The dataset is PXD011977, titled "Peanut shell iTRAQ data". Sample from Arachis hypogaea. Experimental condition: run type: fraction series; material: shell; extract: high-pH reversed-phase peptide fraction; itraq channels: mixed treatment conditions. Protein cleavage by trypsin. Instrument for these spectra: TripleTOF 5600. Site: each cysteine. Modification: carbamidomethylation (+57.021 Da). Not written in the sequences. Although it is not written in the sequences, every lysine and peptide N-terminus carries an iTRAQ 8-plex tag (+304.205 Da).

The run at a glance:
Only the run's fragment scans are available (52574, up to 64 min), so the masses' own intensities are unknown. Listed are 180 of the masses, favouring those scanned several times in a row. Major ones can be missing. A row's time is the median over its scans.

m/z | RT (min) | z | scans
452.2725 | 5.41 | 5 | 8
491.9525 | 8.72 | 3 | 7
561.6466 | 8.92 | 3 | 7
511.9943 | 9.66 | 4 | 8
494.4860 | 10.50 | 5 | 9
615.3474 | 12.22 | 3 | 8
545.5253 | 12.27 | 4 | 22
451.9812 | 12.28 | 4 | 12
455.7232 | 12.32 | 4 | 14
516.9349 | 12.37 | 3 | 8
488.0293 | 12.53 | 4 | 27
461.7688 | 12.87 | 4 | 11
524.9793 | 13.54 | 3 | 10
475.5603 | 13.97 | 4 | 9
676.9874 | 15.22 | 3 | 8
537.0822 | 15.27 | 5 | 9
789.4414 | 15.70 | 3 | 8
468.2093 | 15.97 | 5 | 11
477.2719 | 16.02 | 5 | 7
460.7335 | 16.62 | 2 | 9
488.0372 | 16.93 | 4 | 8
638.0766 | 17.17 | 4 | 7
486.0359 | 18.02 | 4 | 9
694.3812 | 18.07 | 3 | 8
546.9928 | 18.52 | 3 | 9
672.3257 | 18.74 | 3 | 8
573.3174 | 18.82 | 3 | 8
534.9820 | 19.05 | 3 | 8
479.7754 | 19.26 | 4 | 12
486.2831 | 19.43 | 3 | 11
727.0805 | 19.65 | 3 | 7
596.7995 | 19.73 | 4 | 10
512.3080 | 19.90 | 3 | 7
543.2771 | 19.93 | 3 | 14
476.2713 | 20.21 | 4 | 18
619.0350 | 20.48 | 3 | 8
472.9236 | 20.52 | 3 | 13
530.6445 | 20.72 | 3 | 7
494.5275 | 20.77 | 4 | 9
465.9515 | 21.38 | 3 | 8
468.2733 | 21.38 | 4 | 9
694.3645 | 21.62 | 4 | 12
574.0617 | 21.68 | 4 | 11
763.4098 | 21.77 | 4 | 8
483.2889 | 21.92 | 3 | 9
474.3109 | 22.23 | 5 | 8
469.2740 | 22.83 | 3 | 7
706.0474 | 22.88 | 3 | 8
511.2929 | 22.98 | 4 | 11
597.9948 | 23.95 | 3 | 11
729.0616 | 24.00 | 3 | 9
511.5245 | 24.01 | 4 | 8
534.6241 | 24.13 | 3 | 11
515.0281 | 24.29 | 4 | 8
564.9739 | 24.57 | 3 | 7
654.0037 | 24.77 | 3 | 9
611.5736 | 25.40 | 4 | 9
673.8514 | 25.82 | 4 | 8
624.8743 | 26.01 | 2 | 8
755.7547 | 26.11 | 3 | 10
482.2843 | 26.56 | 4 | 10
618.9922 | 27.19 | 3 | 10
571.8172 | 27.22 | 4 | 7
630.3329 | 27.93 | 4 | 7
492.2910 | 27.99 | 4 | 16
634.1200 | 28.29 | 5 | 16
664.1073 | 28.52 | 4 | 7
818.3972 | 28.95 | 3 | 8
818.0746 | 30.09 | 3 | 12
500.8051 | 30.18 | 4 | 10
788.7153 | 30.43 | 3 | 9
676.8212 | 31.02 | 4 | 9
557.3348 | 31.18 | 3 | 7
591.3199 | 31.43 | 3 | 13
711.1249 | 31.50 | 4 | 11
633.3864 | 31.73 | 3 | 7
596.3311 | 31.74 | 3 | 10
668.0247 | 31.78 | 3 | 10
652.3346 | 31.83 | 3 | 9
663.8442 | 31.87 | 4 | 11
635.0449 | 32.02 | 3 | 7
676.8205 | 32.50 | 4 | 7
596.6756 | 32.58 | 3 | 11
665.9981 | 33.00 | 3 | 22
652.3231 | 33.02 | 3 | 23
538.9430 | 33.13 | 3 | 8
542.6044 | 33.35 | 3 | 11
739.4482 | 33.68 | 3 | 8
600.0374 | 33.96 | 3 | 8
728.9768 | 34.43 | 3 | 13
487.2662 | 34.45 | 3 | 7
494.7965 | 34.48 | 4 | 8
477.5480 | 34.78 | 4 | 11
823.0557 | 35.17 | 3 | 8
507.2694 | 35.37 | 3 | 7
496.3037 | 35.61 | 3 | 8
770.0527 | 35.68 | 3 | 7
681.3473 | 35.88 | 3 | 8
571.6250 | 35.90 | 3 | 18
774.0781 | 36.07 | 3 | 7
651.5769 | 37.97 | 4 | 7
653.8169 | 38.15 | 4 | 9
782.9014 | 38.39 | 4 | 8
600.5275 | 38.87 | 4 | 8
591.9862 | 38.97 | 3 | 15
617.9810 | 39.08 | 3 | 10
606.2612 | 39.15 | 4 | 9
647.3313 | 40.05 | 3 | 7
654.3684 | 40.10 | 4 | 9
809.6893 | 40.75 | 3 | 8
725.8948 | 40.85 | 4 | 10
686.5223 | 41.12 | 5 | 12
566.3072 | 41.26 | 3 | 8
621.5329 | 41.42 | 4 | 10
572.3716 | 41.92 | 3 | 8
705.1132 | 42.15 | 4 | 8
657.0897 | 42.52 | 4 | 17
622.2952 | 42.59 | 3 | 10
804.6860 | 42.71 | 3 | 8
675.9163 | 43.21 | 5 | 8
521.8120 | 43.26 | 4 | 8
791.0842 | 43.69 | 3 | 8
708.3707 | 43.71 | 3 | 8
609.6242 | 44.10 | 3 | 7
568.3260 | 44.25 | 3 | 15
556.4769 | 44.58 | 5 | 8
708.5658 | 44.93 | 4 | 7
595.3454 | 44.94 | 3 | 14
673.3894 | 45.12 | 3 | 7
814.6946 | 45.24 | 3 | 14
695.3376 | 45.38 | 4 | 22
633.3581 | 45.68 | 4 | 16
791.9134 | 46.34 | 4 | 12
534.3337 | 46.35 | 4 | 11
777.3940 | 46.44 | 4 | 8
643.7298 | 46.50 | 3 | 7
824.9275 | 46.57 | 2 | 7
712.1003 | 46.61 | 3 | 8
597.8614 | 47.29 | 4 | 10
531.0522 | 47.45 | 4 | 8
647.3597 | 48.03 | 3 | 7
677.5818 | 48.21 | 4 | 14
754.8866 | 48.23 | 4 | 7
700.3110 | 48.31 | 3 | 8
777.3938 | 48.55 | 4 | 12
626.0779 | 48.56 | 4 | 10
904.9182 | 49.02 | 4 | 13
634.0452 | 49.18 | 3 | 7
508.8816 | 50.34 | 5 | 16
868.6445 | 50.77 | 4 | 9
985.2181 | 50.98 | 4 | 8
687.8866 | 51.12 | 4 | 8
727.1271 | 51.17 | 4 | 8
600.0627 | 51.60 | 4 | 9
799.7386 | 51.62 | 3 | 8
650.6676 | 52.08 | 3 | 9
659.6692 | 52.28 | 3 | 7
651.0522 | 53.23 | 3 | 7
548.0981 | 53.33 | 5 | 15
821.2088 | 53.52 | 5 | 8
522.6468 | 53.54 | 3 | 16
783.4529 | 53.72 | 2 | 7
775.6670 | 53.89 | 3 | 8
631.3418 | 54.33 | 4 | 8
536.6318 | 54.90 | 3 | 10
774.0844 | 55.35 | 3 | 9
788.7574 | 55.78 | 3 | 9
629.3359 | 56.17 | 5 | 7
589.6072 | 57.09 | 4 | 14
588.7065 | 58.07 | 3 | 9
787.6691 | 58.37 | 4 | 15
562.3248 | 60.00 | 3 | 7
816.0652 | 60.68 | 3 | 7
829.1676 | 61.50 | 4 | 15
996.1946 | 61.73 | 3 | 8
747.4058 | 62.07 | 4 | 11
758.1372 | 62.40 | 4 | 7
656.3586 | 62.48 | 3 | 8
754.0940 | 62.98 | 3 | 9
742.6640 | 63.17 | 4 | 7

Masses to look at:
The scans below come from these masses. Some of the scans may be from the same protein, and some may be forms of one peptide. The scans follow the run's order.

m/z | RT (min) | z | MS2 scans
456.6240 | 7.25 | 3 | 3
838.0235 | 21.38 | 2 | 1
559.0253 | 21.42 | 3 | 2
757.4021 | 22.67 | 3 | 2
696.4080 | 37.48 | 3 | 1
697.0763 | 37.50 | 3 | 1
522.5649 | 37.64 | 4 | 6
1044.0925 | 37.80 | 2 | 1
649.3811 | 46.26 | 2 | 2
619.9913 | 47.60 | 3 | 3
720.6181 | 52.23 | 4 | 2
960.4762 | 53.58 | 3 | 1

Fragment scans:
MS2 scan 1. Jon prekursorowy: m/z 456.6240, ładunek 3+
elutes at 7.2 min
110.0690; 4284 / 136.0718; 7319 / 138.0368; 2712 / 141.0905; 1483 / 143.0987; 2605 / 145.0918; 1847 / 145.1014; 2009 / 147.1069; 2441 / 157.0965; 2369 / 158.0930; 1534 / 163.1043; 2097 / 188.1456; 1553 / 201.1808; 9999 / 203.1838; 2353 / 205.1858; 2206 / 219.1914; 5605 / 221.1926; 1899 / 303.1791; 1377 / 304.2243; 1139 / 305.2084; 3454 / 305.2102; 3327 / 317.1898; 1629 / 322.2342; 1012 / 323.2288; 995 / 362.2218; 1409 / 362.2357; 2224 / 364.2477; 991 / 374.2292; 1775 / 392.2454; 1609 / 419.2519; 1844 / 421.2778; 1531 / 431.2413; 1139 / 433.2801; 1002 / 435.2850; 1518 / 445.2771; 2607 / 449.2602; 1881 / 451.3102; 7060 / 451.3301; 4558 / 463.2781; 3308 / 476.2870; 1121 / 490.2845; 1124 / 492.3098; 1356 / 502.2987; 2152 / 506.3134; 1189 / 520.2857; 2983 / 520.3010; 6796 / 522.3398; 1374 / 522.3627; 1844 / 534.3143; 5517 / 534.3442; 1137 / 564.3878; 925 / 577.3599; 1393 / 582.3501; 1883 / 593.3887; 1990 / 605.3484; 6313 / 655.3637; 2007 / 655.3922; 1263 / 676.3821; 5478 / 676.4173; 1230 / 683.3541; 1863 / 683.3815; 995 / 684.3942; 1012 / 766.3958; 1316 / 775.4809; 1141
Candidates:
* SAAAAVAAK - 99%
Protein: CID domain-containing protein (Ahy_A06g029627, A0A445CU12)
Assignments: 305.2102 is whole tag; 364.2477 is a1; 392.2454 is b1; 435.2850 is a2; 445.2771 is b2-H2O; 451.3102 is y1; 463.2781 is b2; 506.3134 is a3; 522.3627 is y2; 534.3143 is b3; 577.3599 is a4; 593.3887 is y3; 605.3484 is b4; 676.3821 is b5

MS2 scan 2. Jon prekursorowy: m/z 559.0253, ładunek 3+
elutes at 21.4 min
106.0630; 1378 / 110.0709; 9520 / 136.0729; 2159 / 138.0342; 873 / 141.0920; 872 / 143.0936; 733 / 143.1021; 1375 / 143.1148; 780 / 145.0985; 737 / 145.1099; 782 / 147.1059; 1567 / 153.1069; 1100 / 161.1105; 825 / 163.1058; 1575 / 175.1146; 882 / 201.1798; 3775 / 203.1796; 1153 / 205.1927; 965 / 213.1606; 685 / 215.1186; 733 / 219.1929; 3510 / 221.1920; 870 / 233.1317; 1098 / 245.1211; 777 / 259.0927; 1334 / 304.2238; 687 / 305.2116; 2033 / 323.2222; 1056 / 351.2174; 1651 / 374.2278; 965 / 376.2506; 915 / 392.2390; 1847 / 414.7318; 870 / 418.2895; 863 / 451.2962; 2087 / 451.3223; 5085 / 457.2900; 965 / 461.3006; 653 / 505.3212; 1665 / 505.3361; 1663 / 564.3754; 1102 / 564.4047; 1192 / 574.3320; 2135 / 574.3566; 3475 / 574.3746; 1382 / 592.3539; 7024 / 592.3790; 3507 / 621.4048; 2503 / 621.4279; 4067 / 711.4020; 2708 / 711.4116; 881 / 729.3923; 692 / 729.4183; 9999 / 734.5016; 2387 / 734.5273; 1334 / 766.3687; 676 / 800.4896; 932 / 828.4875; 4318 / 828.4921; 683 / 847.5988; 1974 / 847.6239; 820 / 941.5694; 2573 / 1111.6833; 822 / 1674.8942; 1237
Candidates:
* SISHVIIGLK - 99%
Protein: RuvB-like helicase (Ahy_B09g094897, A0A444XCD3)
Assignments: 110.0709 is imm. H; 213.1606 is VI internal; 305.2116 is whole tag; 392.2390 is b1; 451.3223 is y1; 505.3361 is b2; 564.3754 is a3; 564.4047 is y2; 574.3566 is b3-H2O; 592.3539 is b3; 621.4279 is y3; 711.4116 is b4-H2O; 729.4183 is b4; 734.5016 is y4; 800.4896 is a5; 828.4875 is b5; 847.5988 is y5; 941.5694 is b6; 1111.6833 is b8

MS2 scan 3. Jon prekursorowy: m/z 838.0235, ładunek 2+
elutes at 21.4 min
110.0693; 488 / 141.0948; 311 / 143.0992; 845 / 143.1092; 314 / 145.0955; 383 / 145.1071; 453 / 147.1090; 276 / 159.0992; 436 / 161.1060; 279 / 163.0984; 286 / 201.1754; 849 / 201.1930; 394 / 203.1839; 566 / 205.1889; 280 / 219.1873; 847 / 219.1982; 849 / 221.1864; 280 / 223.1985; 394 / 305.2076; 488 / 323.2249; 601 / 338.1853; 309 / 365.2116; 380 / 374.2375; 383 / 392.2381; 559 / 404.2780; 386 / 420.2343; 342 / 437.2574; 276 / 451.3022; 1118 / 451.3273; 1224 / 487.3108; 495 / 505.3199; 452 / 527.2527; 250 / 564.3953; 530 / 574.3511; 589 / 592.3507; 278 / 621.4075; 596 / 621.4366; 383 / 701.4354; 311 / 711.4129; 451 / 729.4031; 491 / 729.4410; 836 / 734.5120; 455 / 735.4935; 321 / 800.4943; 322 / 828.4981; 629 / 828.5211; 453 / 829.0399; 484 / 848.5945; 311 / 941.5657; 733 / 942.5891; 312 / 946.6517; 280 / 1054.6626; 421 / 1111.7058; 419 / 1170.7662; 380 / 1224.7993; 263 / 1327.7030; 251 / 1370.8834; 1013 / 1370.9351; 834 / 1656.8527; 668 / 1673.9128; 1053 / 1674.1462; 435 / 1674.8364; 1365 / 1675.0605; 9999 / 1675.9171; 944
The same neutral mass as scan 2, in a different charge state and at about the same time. Recurring here: that scan's b1, b3, b4, b5, b6, y2 and y4.
Candidates:
* SISHVIIGLK - 99%
Protein: RuvB-like helicase (Ahy_B09g094897, A0A444XCD3)
Assignments: 110.0693 is imm. H; 305.2076 is whole tag; 392.2381 is b1; 487.3108 is b2-H2O; 505.3199 is b2; 564.3953 is y2; 574.3511 is b3-H2O; 592.3507 is b3; 621.4075 is y3; 711.4129 is b4-H2O; 729.4031 is b4; 734.5120 is y4; 828.4981 is b5; 829.0399 is prec-H2O++; 941.5657 is b6; 946.6517 is y6; 1054.6626 is b7; 1170.7662 is y8; 1675.0605 is prec

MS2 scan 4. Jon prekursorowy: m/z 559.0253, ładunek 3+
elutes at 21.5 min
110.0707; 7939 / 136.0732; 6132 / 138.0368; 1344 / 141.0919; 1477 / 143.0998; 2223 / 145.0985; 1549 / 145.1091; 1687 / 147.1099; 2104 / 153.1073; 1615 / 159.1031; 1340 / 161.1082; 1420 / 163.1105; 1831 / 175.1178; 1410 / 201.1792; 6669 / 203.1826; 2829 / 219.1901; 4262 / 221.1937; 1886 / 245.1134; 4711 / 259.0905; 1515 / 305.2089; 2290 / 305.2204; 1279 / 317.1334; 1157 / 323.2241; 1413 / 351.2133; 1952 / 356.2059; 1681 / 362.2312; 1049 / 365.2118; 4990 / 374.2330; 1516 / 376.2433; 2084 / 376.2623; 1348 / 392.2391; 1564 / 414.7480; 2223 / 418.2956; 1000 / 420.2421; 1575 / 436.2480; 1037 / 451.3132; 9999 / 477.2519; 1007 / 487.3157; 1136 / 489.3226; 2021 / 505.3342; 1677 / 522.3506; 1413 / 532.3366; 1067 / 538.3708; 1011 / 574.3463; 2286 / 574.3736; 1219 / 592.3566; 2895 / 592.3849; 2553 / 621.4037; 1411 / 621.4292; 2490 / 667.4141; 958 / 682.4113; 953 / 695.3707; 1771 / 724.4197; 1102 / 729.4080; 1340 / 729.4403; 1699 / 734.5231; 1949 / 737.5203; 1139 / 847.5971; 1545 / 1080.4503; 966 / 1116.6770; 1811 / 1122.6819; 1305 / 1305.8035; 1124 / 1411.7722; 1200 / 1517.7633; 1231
Same precursor as scan 2 and at about the same time. Shared peaks include that scan's b1, b2, b3, b4, y1, y3 and y5.
Candidates:
* SISHVIIGLK - 99%
Protein: RuvB-like helicase (Ahy_B09g094897, A0A444XCD3)
Assignments: 110.0707 is imm. H; 305.2089 is whole tag; 356.2059 is b4-H2O++; 365.2118 is b4++; 392.2391 is b1; 414.7480 is b5++; 451.3132 is y1; 487.3157 is b2-H2O; 505.3342 is b2; 574.3463 is b3-H2O; 592.3566 is b3; 621.4292 is y3; 729.4080 is b4; 847.5971 is y5

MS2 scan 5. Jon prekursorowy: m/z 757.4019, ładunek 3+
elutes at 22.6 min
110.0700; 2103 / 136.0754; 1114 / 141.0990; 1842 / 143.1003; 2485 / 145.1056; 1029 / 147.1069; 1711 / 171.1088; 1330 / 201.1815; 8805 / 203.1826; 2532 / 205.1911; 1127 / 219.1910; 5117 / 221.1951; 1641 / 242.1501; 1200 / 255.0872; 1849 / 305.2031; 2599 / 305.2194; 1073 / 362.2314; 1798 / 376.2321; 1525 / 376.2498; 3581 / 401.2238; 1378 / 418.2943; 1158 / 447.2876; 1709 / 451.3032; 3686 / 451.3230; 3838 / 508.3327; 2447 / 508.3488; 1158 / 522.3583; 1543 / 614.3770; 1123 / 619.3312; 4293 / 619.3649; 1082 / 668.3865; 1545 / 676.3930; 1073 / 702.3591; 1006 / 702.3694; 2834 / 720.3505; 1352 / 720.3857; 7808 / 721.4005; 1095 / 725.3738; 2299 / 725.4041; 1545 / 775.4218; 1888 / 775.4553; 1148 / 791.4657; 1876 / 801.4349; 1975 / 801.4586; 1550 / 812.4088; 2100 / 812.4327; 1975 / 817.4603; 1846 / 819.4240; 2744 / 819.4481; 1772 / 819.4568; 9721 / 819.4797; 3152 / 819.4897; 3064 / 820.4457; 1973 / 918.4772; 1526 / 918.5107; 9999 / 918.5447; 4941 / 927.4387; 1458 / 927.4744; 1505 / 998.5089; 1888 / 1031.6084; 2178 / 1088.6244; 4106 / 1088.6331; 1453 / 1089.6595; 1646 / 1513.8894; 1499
Candidates:
* AAGDTVVIGLAADSGCGK - 99%
Protein: Phosphoribulokinase (Ahy_Scaffold1g107368, A0A444WVJ5)
Assignments: 242.1501 is GLA internal; 376.2498 is b1; 447.2876 is b2; 451.3230 is y1; 508.3327 is y2; 619.3312 is b4; 702.3694 is b5-H2O; 720.3857 is b5; 725.4041 is y4; 801.4349 is b6-H2O; 812.4327 is y5; 817.4603 is y14-H2O++; 819.4481 is b6; 918.5107 is b7; 927.4387 is y6; 1031.6084 is b8; 1088.6244 is b9

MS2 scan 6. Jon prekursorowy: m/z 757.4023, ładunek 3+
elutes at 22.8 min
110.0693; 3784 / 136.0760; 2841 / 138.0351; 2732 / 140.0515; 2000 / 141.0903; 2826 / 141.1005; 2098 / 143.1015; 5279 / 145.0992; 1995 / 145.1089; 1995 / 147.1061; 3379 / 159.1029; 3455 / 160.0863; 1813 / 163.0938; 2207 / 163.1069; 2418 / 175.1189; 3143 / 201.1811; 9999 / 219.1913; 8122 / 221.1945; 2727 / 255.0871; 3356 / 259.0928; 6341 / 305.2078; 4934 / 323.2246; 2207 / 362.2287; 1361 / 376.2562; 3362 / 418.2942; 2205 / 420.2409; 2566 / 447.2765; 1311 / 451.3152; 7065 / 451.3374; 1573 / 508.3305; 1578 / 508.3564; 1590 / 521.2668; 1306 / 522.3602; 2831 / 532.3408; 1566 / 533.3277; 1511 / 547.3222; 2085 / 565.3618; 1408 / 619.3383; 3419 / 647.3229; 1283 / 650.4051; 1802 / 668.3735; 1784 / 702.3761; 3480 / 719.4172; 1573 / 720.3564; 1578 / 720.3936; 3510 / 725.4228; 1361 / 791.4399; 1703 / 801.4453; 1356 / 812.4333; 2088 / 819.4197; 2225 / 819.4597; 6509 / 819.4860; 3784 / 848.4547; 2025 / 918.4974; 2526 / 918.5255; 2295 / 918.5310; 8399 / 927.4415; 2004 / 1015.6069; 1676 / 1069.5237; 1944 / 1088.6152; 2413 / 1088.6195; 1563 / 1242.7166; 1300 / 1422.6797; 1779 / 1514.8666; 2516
The same precursor as scan 5 and at about the same time. Shared peaks include that scan's b5, b6, b7, b9, y1, y2, y5 and y6.
Candidates:
* AAGDTVVIGLAADSGCGK - 99%
Protein: Phosphoribulokinase (Ahy_Scaffold1g107368, A0A444WVJ5)
Assignments: 376.2562 is b1; 451.3152 is y1; 508.3305 is y2; 619.3383 is b4; 668.3735 is y3; 702.3761 is b5-H2O; 720.3936 is b5; 801.4453 is b6-H2O; 812.4333 is y5; 819.4597 is b6; 918.5255 is b7; 927.4415 is y6; 1069.5237 is y8; 1088.6195 is b9

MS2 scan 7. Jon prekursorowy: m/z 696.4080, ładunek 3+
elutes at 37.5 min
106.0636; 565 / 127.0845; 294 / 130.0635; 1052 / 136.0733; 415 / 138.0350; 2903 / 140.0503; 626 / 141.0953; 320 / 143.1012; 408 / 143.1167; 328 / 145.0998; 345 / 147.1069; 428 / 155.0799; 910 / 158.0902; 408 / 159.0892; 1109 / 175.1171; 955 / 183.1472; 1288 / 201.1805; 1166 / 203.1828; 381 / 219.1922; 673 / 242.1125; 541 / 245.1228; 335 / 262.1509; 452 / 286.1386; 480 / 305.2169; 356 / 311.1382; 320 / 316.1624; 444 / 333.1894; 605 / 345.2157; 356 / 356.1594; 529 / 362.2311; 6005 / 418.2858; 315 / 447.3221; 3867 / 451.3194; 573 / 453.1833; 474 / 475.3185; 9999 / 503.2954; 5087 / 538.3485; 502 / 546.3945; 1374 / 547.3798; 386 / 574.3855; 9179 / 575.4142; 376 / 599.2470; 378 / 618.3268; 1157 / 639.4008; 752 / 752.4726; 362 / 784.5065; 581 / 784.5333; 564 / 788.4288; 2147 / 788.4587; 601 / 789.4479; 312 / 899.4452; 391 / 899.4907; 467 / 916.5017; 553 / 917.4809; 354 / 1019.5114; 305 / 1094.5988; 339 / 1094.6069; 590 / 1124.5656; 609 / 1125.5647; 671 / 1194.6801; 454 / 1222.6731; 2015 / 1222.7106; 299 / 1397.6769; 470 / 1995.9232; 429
Candidates:
* IRDLYEQIITSK - 90%
Protein: Phosphoribulokinase (Ahy_Scaffold1g107368, A0A444WVJ5)
Assignments: 136.0733 is imm. Y; 345.2157 is b3++; 451.3194 is y1; 538.3485 is y2; 546.3945 is a2; 639.4008 is y3; 752.4726 is y4; 784.5065 is b4-H2O; 1094.6069 is b6; 1194.6801 is a7; 1222.6731 is b7

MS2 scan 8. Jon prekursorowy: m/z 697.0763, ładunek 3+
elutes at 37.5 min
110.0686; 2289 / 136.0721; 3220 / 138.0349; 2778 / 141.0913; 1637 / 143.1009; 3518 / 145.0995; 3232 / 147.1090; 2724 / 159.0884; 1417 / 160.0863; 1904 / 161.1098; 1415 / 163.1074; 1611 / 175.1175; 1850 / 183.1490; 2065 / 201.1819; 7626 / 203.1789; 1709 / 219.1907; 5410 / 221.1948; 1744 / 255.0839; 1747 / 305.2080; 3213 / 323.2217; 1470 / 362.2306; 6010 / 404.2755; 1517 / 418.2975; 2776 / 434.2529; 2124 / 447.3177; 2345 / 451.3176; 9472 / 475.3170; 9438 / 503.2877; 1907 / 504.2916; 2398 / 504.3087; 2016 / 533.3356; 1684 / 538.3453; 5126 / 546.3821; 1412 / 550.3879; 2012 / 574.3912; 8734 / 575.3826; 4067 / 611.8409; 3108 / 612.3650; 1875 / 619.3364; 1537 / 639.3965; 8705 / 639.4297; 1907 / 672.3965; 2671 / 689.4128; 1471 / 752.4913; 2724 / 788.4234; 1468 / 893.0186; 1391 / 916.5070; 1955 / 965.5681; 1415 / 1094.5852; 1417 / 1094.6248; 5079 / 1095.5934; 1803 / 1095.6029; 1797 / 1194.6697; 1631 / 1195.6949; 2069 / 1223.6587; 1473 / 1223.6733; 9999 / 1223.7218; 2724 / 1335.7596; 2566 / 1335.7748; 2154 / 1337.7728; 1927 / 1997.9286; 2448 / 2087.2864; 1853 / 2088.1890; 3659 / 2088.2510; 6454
Candidates:
* IRDLYEQIITSK picked at isotope +2 - 99%
Protein: Phosphoribulokinase (Ahy_Scaffold1g107368, A0A444WVJ5)
Assignments: 418.2975 is b1; 451.3176 is y1; 538.3453 is y2; 574.3912 is b2; 611.8409 is b7++; 639.3965 is y3; 672.3965 is b3-NH3; 689.4128 is b3; 752.4913 is y4; 965.5681 is b5; 1094.6248 is b6; 1335.7596 is b8

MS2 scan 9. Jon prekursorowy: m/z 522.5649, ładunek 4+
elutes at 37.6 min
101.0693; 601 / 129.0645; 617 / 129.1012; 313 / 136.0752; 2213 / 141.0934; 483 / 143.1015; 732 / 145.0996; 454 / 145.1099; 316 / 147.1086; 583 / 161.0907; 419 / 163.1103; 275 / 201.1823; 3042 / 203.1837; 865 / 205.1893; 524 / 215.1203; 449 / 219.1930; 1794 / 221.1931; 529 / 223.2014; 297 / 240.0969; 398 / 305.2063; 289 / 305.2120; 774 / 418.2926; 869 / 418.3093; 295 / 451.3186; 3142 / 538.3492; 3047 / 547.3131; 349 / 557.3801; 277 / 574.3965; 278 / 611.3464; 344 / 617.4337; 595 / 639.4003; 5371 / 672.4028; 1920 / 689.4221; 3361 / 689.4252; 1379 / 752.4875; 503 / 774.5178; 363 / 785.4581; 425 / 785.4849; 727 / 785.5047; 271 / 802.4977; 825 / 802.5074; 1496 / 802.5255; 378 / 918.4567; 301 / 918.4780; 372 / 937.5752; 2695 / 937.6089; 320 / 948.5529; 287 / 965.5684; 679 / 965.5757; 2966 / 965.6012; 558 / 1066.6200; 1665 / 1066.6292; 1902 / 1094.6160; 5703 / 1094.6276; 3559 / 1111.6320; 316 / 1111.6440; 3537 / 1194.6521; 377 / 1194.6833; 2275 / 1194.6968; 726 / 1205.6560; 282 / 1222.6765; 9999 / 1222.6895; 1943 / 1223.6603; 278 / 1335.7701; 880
The same neutral mass as scan 7, at another charge and at about the same time. Recurring here: scan 7's b6, b7, y1, y2, y3 and y4.
Candidates:
* IRDLYEQIITSK - 99%
Protein: Phosphoribulokinase (Ahy_Scaffold1g107368, A0A444WVJ5)
Assignments: 136.0752 is imm. Y; 305.2120 is whole tag; 418.2926 is b1; 451.3186 is y1; 538.3492 is y2; 557.3801 is b2-NH3; 574.3965 is b2; 639.4003 is y3; 672.4028 is b3-NH3; 689.4252 is b3; 752.4875 is y4; 774.5178 is a4; 785.4849 is b4-NH3; 802.5074 is b4; 937.5752 is a5; 948.5529 is b5-NH3; 965.5757 is b5; 1066.6200 is a6; 1094.6160 is b6; 1194.6833 is a7; 1205.6560 is b7-NH3; 1222.6765 is b7; 1335.7701 is b8

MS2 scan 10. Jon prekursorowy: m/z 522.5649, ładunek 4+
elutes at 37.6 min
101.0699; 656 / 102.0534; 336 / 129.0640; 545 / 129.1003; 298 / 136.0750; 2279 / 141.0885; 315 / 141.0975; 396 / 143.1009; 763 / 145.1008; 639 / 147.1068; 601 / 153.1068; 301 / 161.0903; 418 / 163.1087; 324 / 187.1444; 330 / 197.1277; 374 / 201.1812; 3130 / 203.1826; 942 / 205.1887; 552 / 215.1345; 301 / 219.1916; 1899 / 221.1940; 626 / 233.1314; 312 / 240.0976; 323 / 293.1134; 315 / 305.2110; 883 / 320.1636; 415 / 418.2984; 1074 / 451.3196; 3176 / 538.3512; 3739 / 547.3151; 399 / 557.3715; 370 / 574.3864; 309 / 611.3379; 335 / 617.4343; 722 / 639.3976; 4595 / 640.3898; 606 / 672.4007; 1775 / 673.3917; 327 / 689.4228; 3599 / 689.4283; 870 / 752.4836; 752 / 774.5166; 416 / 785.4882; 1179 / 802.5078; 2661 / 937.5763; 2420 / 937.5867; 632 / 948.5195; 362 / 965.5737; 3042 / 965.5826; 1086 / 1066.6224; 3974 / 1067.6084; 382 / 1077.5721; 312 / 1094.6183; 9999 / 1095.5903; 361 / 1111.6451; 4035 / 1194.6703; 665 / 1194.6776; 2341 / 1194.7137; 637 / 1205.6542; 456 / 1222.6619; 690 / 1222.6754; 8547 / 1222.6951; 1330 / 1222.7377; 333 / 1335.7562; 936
Same precursor as scan 9 and at about the same time. The peaks in common include scan 9's b5, b6, b7, b8, y1, y2, y3 and y4.
Candidates:
* IRDLYEQIITSK - 99%
Protein: Phosphoribulokinase (Ahy_Scaffold1g107368, A0A444WVJ5)
Assignments: 101.0699 is imm. Q; 136.0750 is imm. Y; 293.1134 is YE internal; 305.2110 is whole tag; 418.2984 is b1; 451.3196 is y1; 538.3512 is y2; 557.3715 is b2-NH3; 639.3976 is y3; 672.4007 is b3-NH3; 689.4228 is b3; 752.4836 is y4; 774.5166 is a4; 785.4882 is b4-NH3; 802.5078 is b4; 937.5763 is a5; 965.5737 is b5; 1066.6224 is a6; 1094.6183 is b6; 1194.6776 is a7; 1205.6542 is b7-NH3; 1222.6754 is b7; 1335.7562 is b8

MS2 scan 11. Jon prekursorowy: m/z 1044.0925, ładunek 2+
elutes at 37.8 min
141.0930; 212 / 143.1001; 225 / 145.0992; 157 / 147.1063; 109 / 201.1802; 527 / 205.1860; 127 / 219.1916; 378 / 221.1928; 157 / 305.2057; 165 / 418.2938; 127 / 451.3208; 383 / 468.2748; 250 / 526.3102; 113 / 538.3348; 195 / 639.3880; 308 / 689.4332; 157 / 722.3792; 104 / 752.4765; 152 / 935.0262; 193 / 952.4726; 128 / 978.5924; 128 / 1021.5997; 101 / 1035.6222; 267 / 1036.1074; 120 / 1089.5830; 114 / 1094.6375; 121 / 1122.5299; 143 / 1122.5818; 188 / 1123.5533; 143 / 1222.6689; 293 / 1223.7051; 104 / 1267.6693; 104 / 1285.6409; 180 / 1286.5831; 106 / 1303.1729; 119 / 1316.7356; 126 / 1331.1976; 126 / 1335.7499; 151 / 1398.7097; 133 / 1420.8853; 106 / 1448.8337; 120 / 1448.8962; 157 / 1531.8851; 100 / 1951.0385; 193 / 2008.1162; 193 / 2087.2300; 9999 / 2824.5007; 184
Same neutral mass as scan 7, in a different charge state and at about the same time. Recurring here: that scan's b7, y1, y3 and y4.
Candidates:
* IRDLYEQIITSK - 90%
Protein: Phosphoribulokinase (Ahy_Scaffold1g107368, A0A444WVJ5)
Assignments: 418.2938 is b1; 451.3208 is y1; 639.3880 is y3; 752.4765 is y4; 1222.6689 is b7; 1335.7499 is b8; 1448.8337 is b9; 1531.8851 is b10-H2O; 2087.2300 is prec

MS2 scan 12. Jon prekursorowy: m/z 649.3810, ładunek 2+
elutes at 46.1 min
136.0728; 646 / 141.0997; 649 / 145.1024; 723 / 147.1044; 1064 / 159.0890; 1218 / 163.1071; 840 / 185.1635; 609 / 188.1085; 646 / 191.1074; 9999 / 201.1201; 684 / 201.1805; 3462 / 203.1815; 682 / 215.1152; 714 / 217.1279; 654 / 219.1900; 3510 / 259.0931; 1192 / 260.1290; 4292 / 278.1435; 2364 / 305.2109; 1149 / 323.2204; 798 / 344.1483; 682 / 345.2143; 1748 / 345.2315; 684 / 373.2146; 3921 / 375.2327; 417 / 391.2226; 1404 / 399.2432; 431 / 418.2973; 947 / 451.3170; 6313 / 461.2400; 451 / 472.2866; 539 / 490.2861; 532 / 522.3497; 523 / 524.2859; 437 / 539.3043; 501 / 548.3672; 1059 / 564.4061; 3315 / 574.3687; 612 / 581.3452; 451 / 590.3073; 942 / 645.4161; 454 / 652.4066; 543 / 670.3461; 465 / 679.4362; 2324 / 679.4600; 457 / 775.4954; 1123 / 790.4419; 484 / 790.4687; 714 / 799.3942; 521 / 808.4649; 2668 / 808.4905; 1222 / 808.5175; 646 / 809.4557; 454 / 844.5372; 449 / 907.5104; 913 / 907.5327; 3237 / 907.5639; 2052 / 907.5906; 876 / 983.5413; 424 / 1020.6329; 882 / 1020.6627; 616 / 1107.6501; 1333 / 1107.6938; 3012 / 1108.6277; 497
Candidates: no peptide assigned

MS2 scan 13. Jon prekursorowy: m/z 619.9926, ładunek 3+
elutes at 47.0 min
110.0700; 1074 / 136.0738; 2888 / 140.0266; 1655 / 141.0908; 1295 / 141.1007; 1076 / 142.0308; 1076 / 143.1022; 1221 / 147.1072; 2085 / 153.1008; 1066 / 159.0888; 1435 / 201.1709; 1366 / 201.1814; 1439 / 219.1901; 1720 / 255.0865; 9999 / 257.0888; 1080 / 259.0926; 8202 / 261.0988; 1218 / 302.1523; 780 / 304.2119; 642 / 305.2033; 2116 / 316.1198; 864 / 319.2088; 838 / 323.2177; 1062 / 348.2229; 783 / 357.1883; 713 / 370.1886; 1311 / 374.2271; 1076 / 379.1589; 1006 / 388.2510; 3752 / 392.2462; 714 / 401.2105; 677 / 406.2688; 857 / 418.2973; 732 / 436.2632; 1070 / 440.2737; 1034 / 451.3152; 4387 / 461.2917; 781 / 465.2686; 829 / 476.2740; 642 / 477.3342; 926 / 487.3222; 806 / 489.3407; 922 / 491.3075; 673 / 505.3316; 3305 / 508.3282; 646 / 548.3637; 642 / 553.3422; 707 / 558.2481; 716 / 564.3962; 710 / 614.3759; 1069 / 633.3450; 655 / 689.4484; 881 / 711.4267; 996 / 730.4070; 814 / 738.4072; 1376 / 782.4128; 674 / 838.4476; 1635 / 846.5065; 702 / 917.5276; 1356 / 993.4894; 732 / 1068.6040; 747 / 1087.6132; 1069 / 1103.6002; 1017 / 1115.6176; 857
Candidates: unknown

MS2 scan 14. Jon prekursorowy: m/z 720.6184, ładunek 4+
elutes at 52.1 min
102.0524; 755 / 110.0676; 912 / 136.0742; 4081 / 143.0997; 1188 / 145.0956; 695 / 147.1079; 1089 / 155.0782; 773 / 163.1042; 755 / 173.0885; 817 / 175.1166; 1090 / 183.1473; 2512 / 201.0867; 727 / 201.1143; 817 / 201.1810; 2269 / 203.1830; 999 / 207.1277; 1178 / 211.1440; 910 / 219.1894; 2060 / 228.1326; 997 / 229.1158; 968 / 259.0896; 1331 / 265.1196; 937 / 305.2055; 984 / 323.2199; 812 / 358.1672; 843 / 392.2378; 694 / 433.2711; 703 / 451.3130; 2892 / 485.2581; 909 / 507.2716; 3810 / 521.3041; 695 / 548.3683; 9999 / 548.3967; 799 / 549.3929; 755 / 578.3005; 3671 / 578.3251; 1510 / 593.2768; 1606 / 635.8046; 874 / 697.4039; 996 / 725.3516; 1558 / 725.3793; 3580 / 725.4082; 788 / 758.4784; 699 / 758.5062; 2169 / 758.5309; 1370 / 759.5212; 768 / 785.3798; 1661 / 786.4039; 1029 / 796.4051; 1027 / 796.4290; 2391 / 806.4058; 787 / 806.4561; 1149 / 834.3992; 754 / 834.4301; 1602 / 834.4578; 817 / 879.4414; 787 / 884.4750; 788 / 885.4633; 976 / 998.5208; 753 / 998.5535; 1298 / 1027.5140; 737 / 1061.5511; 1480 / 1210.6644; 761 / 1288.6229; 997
Candidates:
* SDAFATEFDLEAEEYVPLPK - 90%
Protein: RuvB-like helicase (Ahy_B09g094897, A0A444XCD3)
Assignments: 136.0742 is imm. Y; 392.2378 is b1; 451.3130 is y1; 507.2716 is b2; 548.3683 is y2; 578.3005 is b3; 725.3793 is b4; 758.5062 is y4; 796.4051 is b5; 879.4414 is b6-H2O; 1288.6229 is b9

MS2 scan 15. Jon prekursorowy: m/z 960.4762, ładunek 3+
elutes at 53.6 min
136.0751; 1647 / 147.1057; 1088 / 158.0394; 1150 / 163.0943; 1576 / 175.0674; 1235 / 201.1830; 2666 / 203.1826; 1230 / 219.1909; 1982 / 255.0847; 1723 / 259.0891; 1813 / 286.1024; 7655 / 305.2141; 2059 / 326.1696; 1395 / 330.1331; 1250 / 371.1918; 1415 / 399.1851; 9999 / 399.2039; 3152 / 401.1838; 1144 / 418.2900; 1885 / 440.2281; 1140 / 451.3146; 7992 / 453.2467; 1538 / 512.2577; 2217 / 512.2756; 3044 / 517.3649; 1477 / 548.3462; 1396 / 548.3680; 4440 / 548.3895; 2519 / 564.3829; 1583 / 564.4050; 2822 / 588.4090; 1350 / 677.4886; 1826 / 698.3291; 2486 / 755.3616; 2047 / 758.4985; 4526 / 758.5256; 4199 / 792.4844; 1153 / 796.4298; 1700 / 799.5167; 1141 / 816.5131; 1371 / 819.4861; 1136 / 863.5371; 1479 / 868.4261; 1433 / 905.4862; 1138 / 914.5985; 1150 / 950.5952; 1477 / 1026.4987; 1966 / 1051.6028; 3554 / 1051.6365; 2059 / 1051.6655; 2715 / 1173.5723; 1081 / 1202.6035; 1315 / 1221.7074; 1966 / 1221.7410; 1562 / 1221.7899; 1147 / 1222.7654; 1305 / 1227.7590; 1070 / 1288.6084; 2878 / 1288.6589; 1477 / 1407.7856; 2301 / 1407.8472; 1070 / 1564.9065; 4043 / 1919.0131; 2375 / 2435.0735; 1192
The same neutral mass as scan 14, at another charge. The peaks in common include that scan's b9, y1, y2 and y4.
Candidates:
* SDAFATEFDLEAEEYVPLPK - 90%
Protein: RuvB-like helicase (Ahy_B09g094897, A0A444XCD3)
Assignments: 136.0751 is imm. Y; 451.3146 is y1; 548.3680 is y2; 758.4985 is y4; 796.4298 is b5; 1026.4987 is b7; 1173.5723 is b8; 1288.6084 is b9

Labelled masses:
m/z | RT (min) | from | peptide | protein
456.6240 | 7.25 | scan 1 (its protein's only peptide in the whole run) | SAAAAVAAK | CID domain-containing protein (A0A445CU12) (rests on one peptide)
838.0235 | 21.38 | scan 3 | SISHVIIGLK | RuvB-like helicase (A0A444XCD3)
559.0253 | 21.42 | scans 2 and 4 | SISHVIIGLK | RuvB-like helicase (A0A444XCD3)
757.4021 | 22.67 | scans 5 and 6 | AAGDTVVIGLAADSGCGK | Phosphoribulokinase (A0A444WVJ5)
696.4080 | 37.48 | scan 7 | IRDLYEQIITSK | Phosphoribulokinase (A0A444WVJ5)
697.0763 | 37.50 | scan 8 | IRDLYEQIITSK picked at isotope +2 | Phosphoribulokinase (A0A444WVJ5)
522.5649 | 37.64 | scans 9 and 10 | IRDLYEQIITSK | Phosphoribulokinase (A0A444WVJ5)
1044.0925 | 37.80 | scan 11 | IRDLYEQIITSK | Phosphoribulokinase (A0A444WVJ5)
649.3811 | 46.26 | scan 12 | unassigned | -
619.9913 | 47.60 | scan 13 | unassigned | -
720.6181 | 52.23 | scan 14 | SDAFATEFDLEAEEYVPLPK | RuvB-like helicase (A0A444XCD3)
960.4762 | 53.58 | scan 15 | SDAFATEFDLEAEEYVPLPK | RuvB-like helicase (A0A444XCD3)

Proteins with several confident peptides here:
- Scans 2, 3, 4, 14 and 15: 2 peptides of RuvB-like helicase (Ahy_B09g094897, A0A444XCD3). These scans cover residues 196-205 and 249-268 of its 498 residues.
- Scans 5, 6, 7, 8, 9, 10 and 11: 2 peptides of Phosphoribulokinase (Ahy_Scaffold1g107368, A0A444WVJ5). These scans cover residues 61-78 and 390-401 of its 411 residues.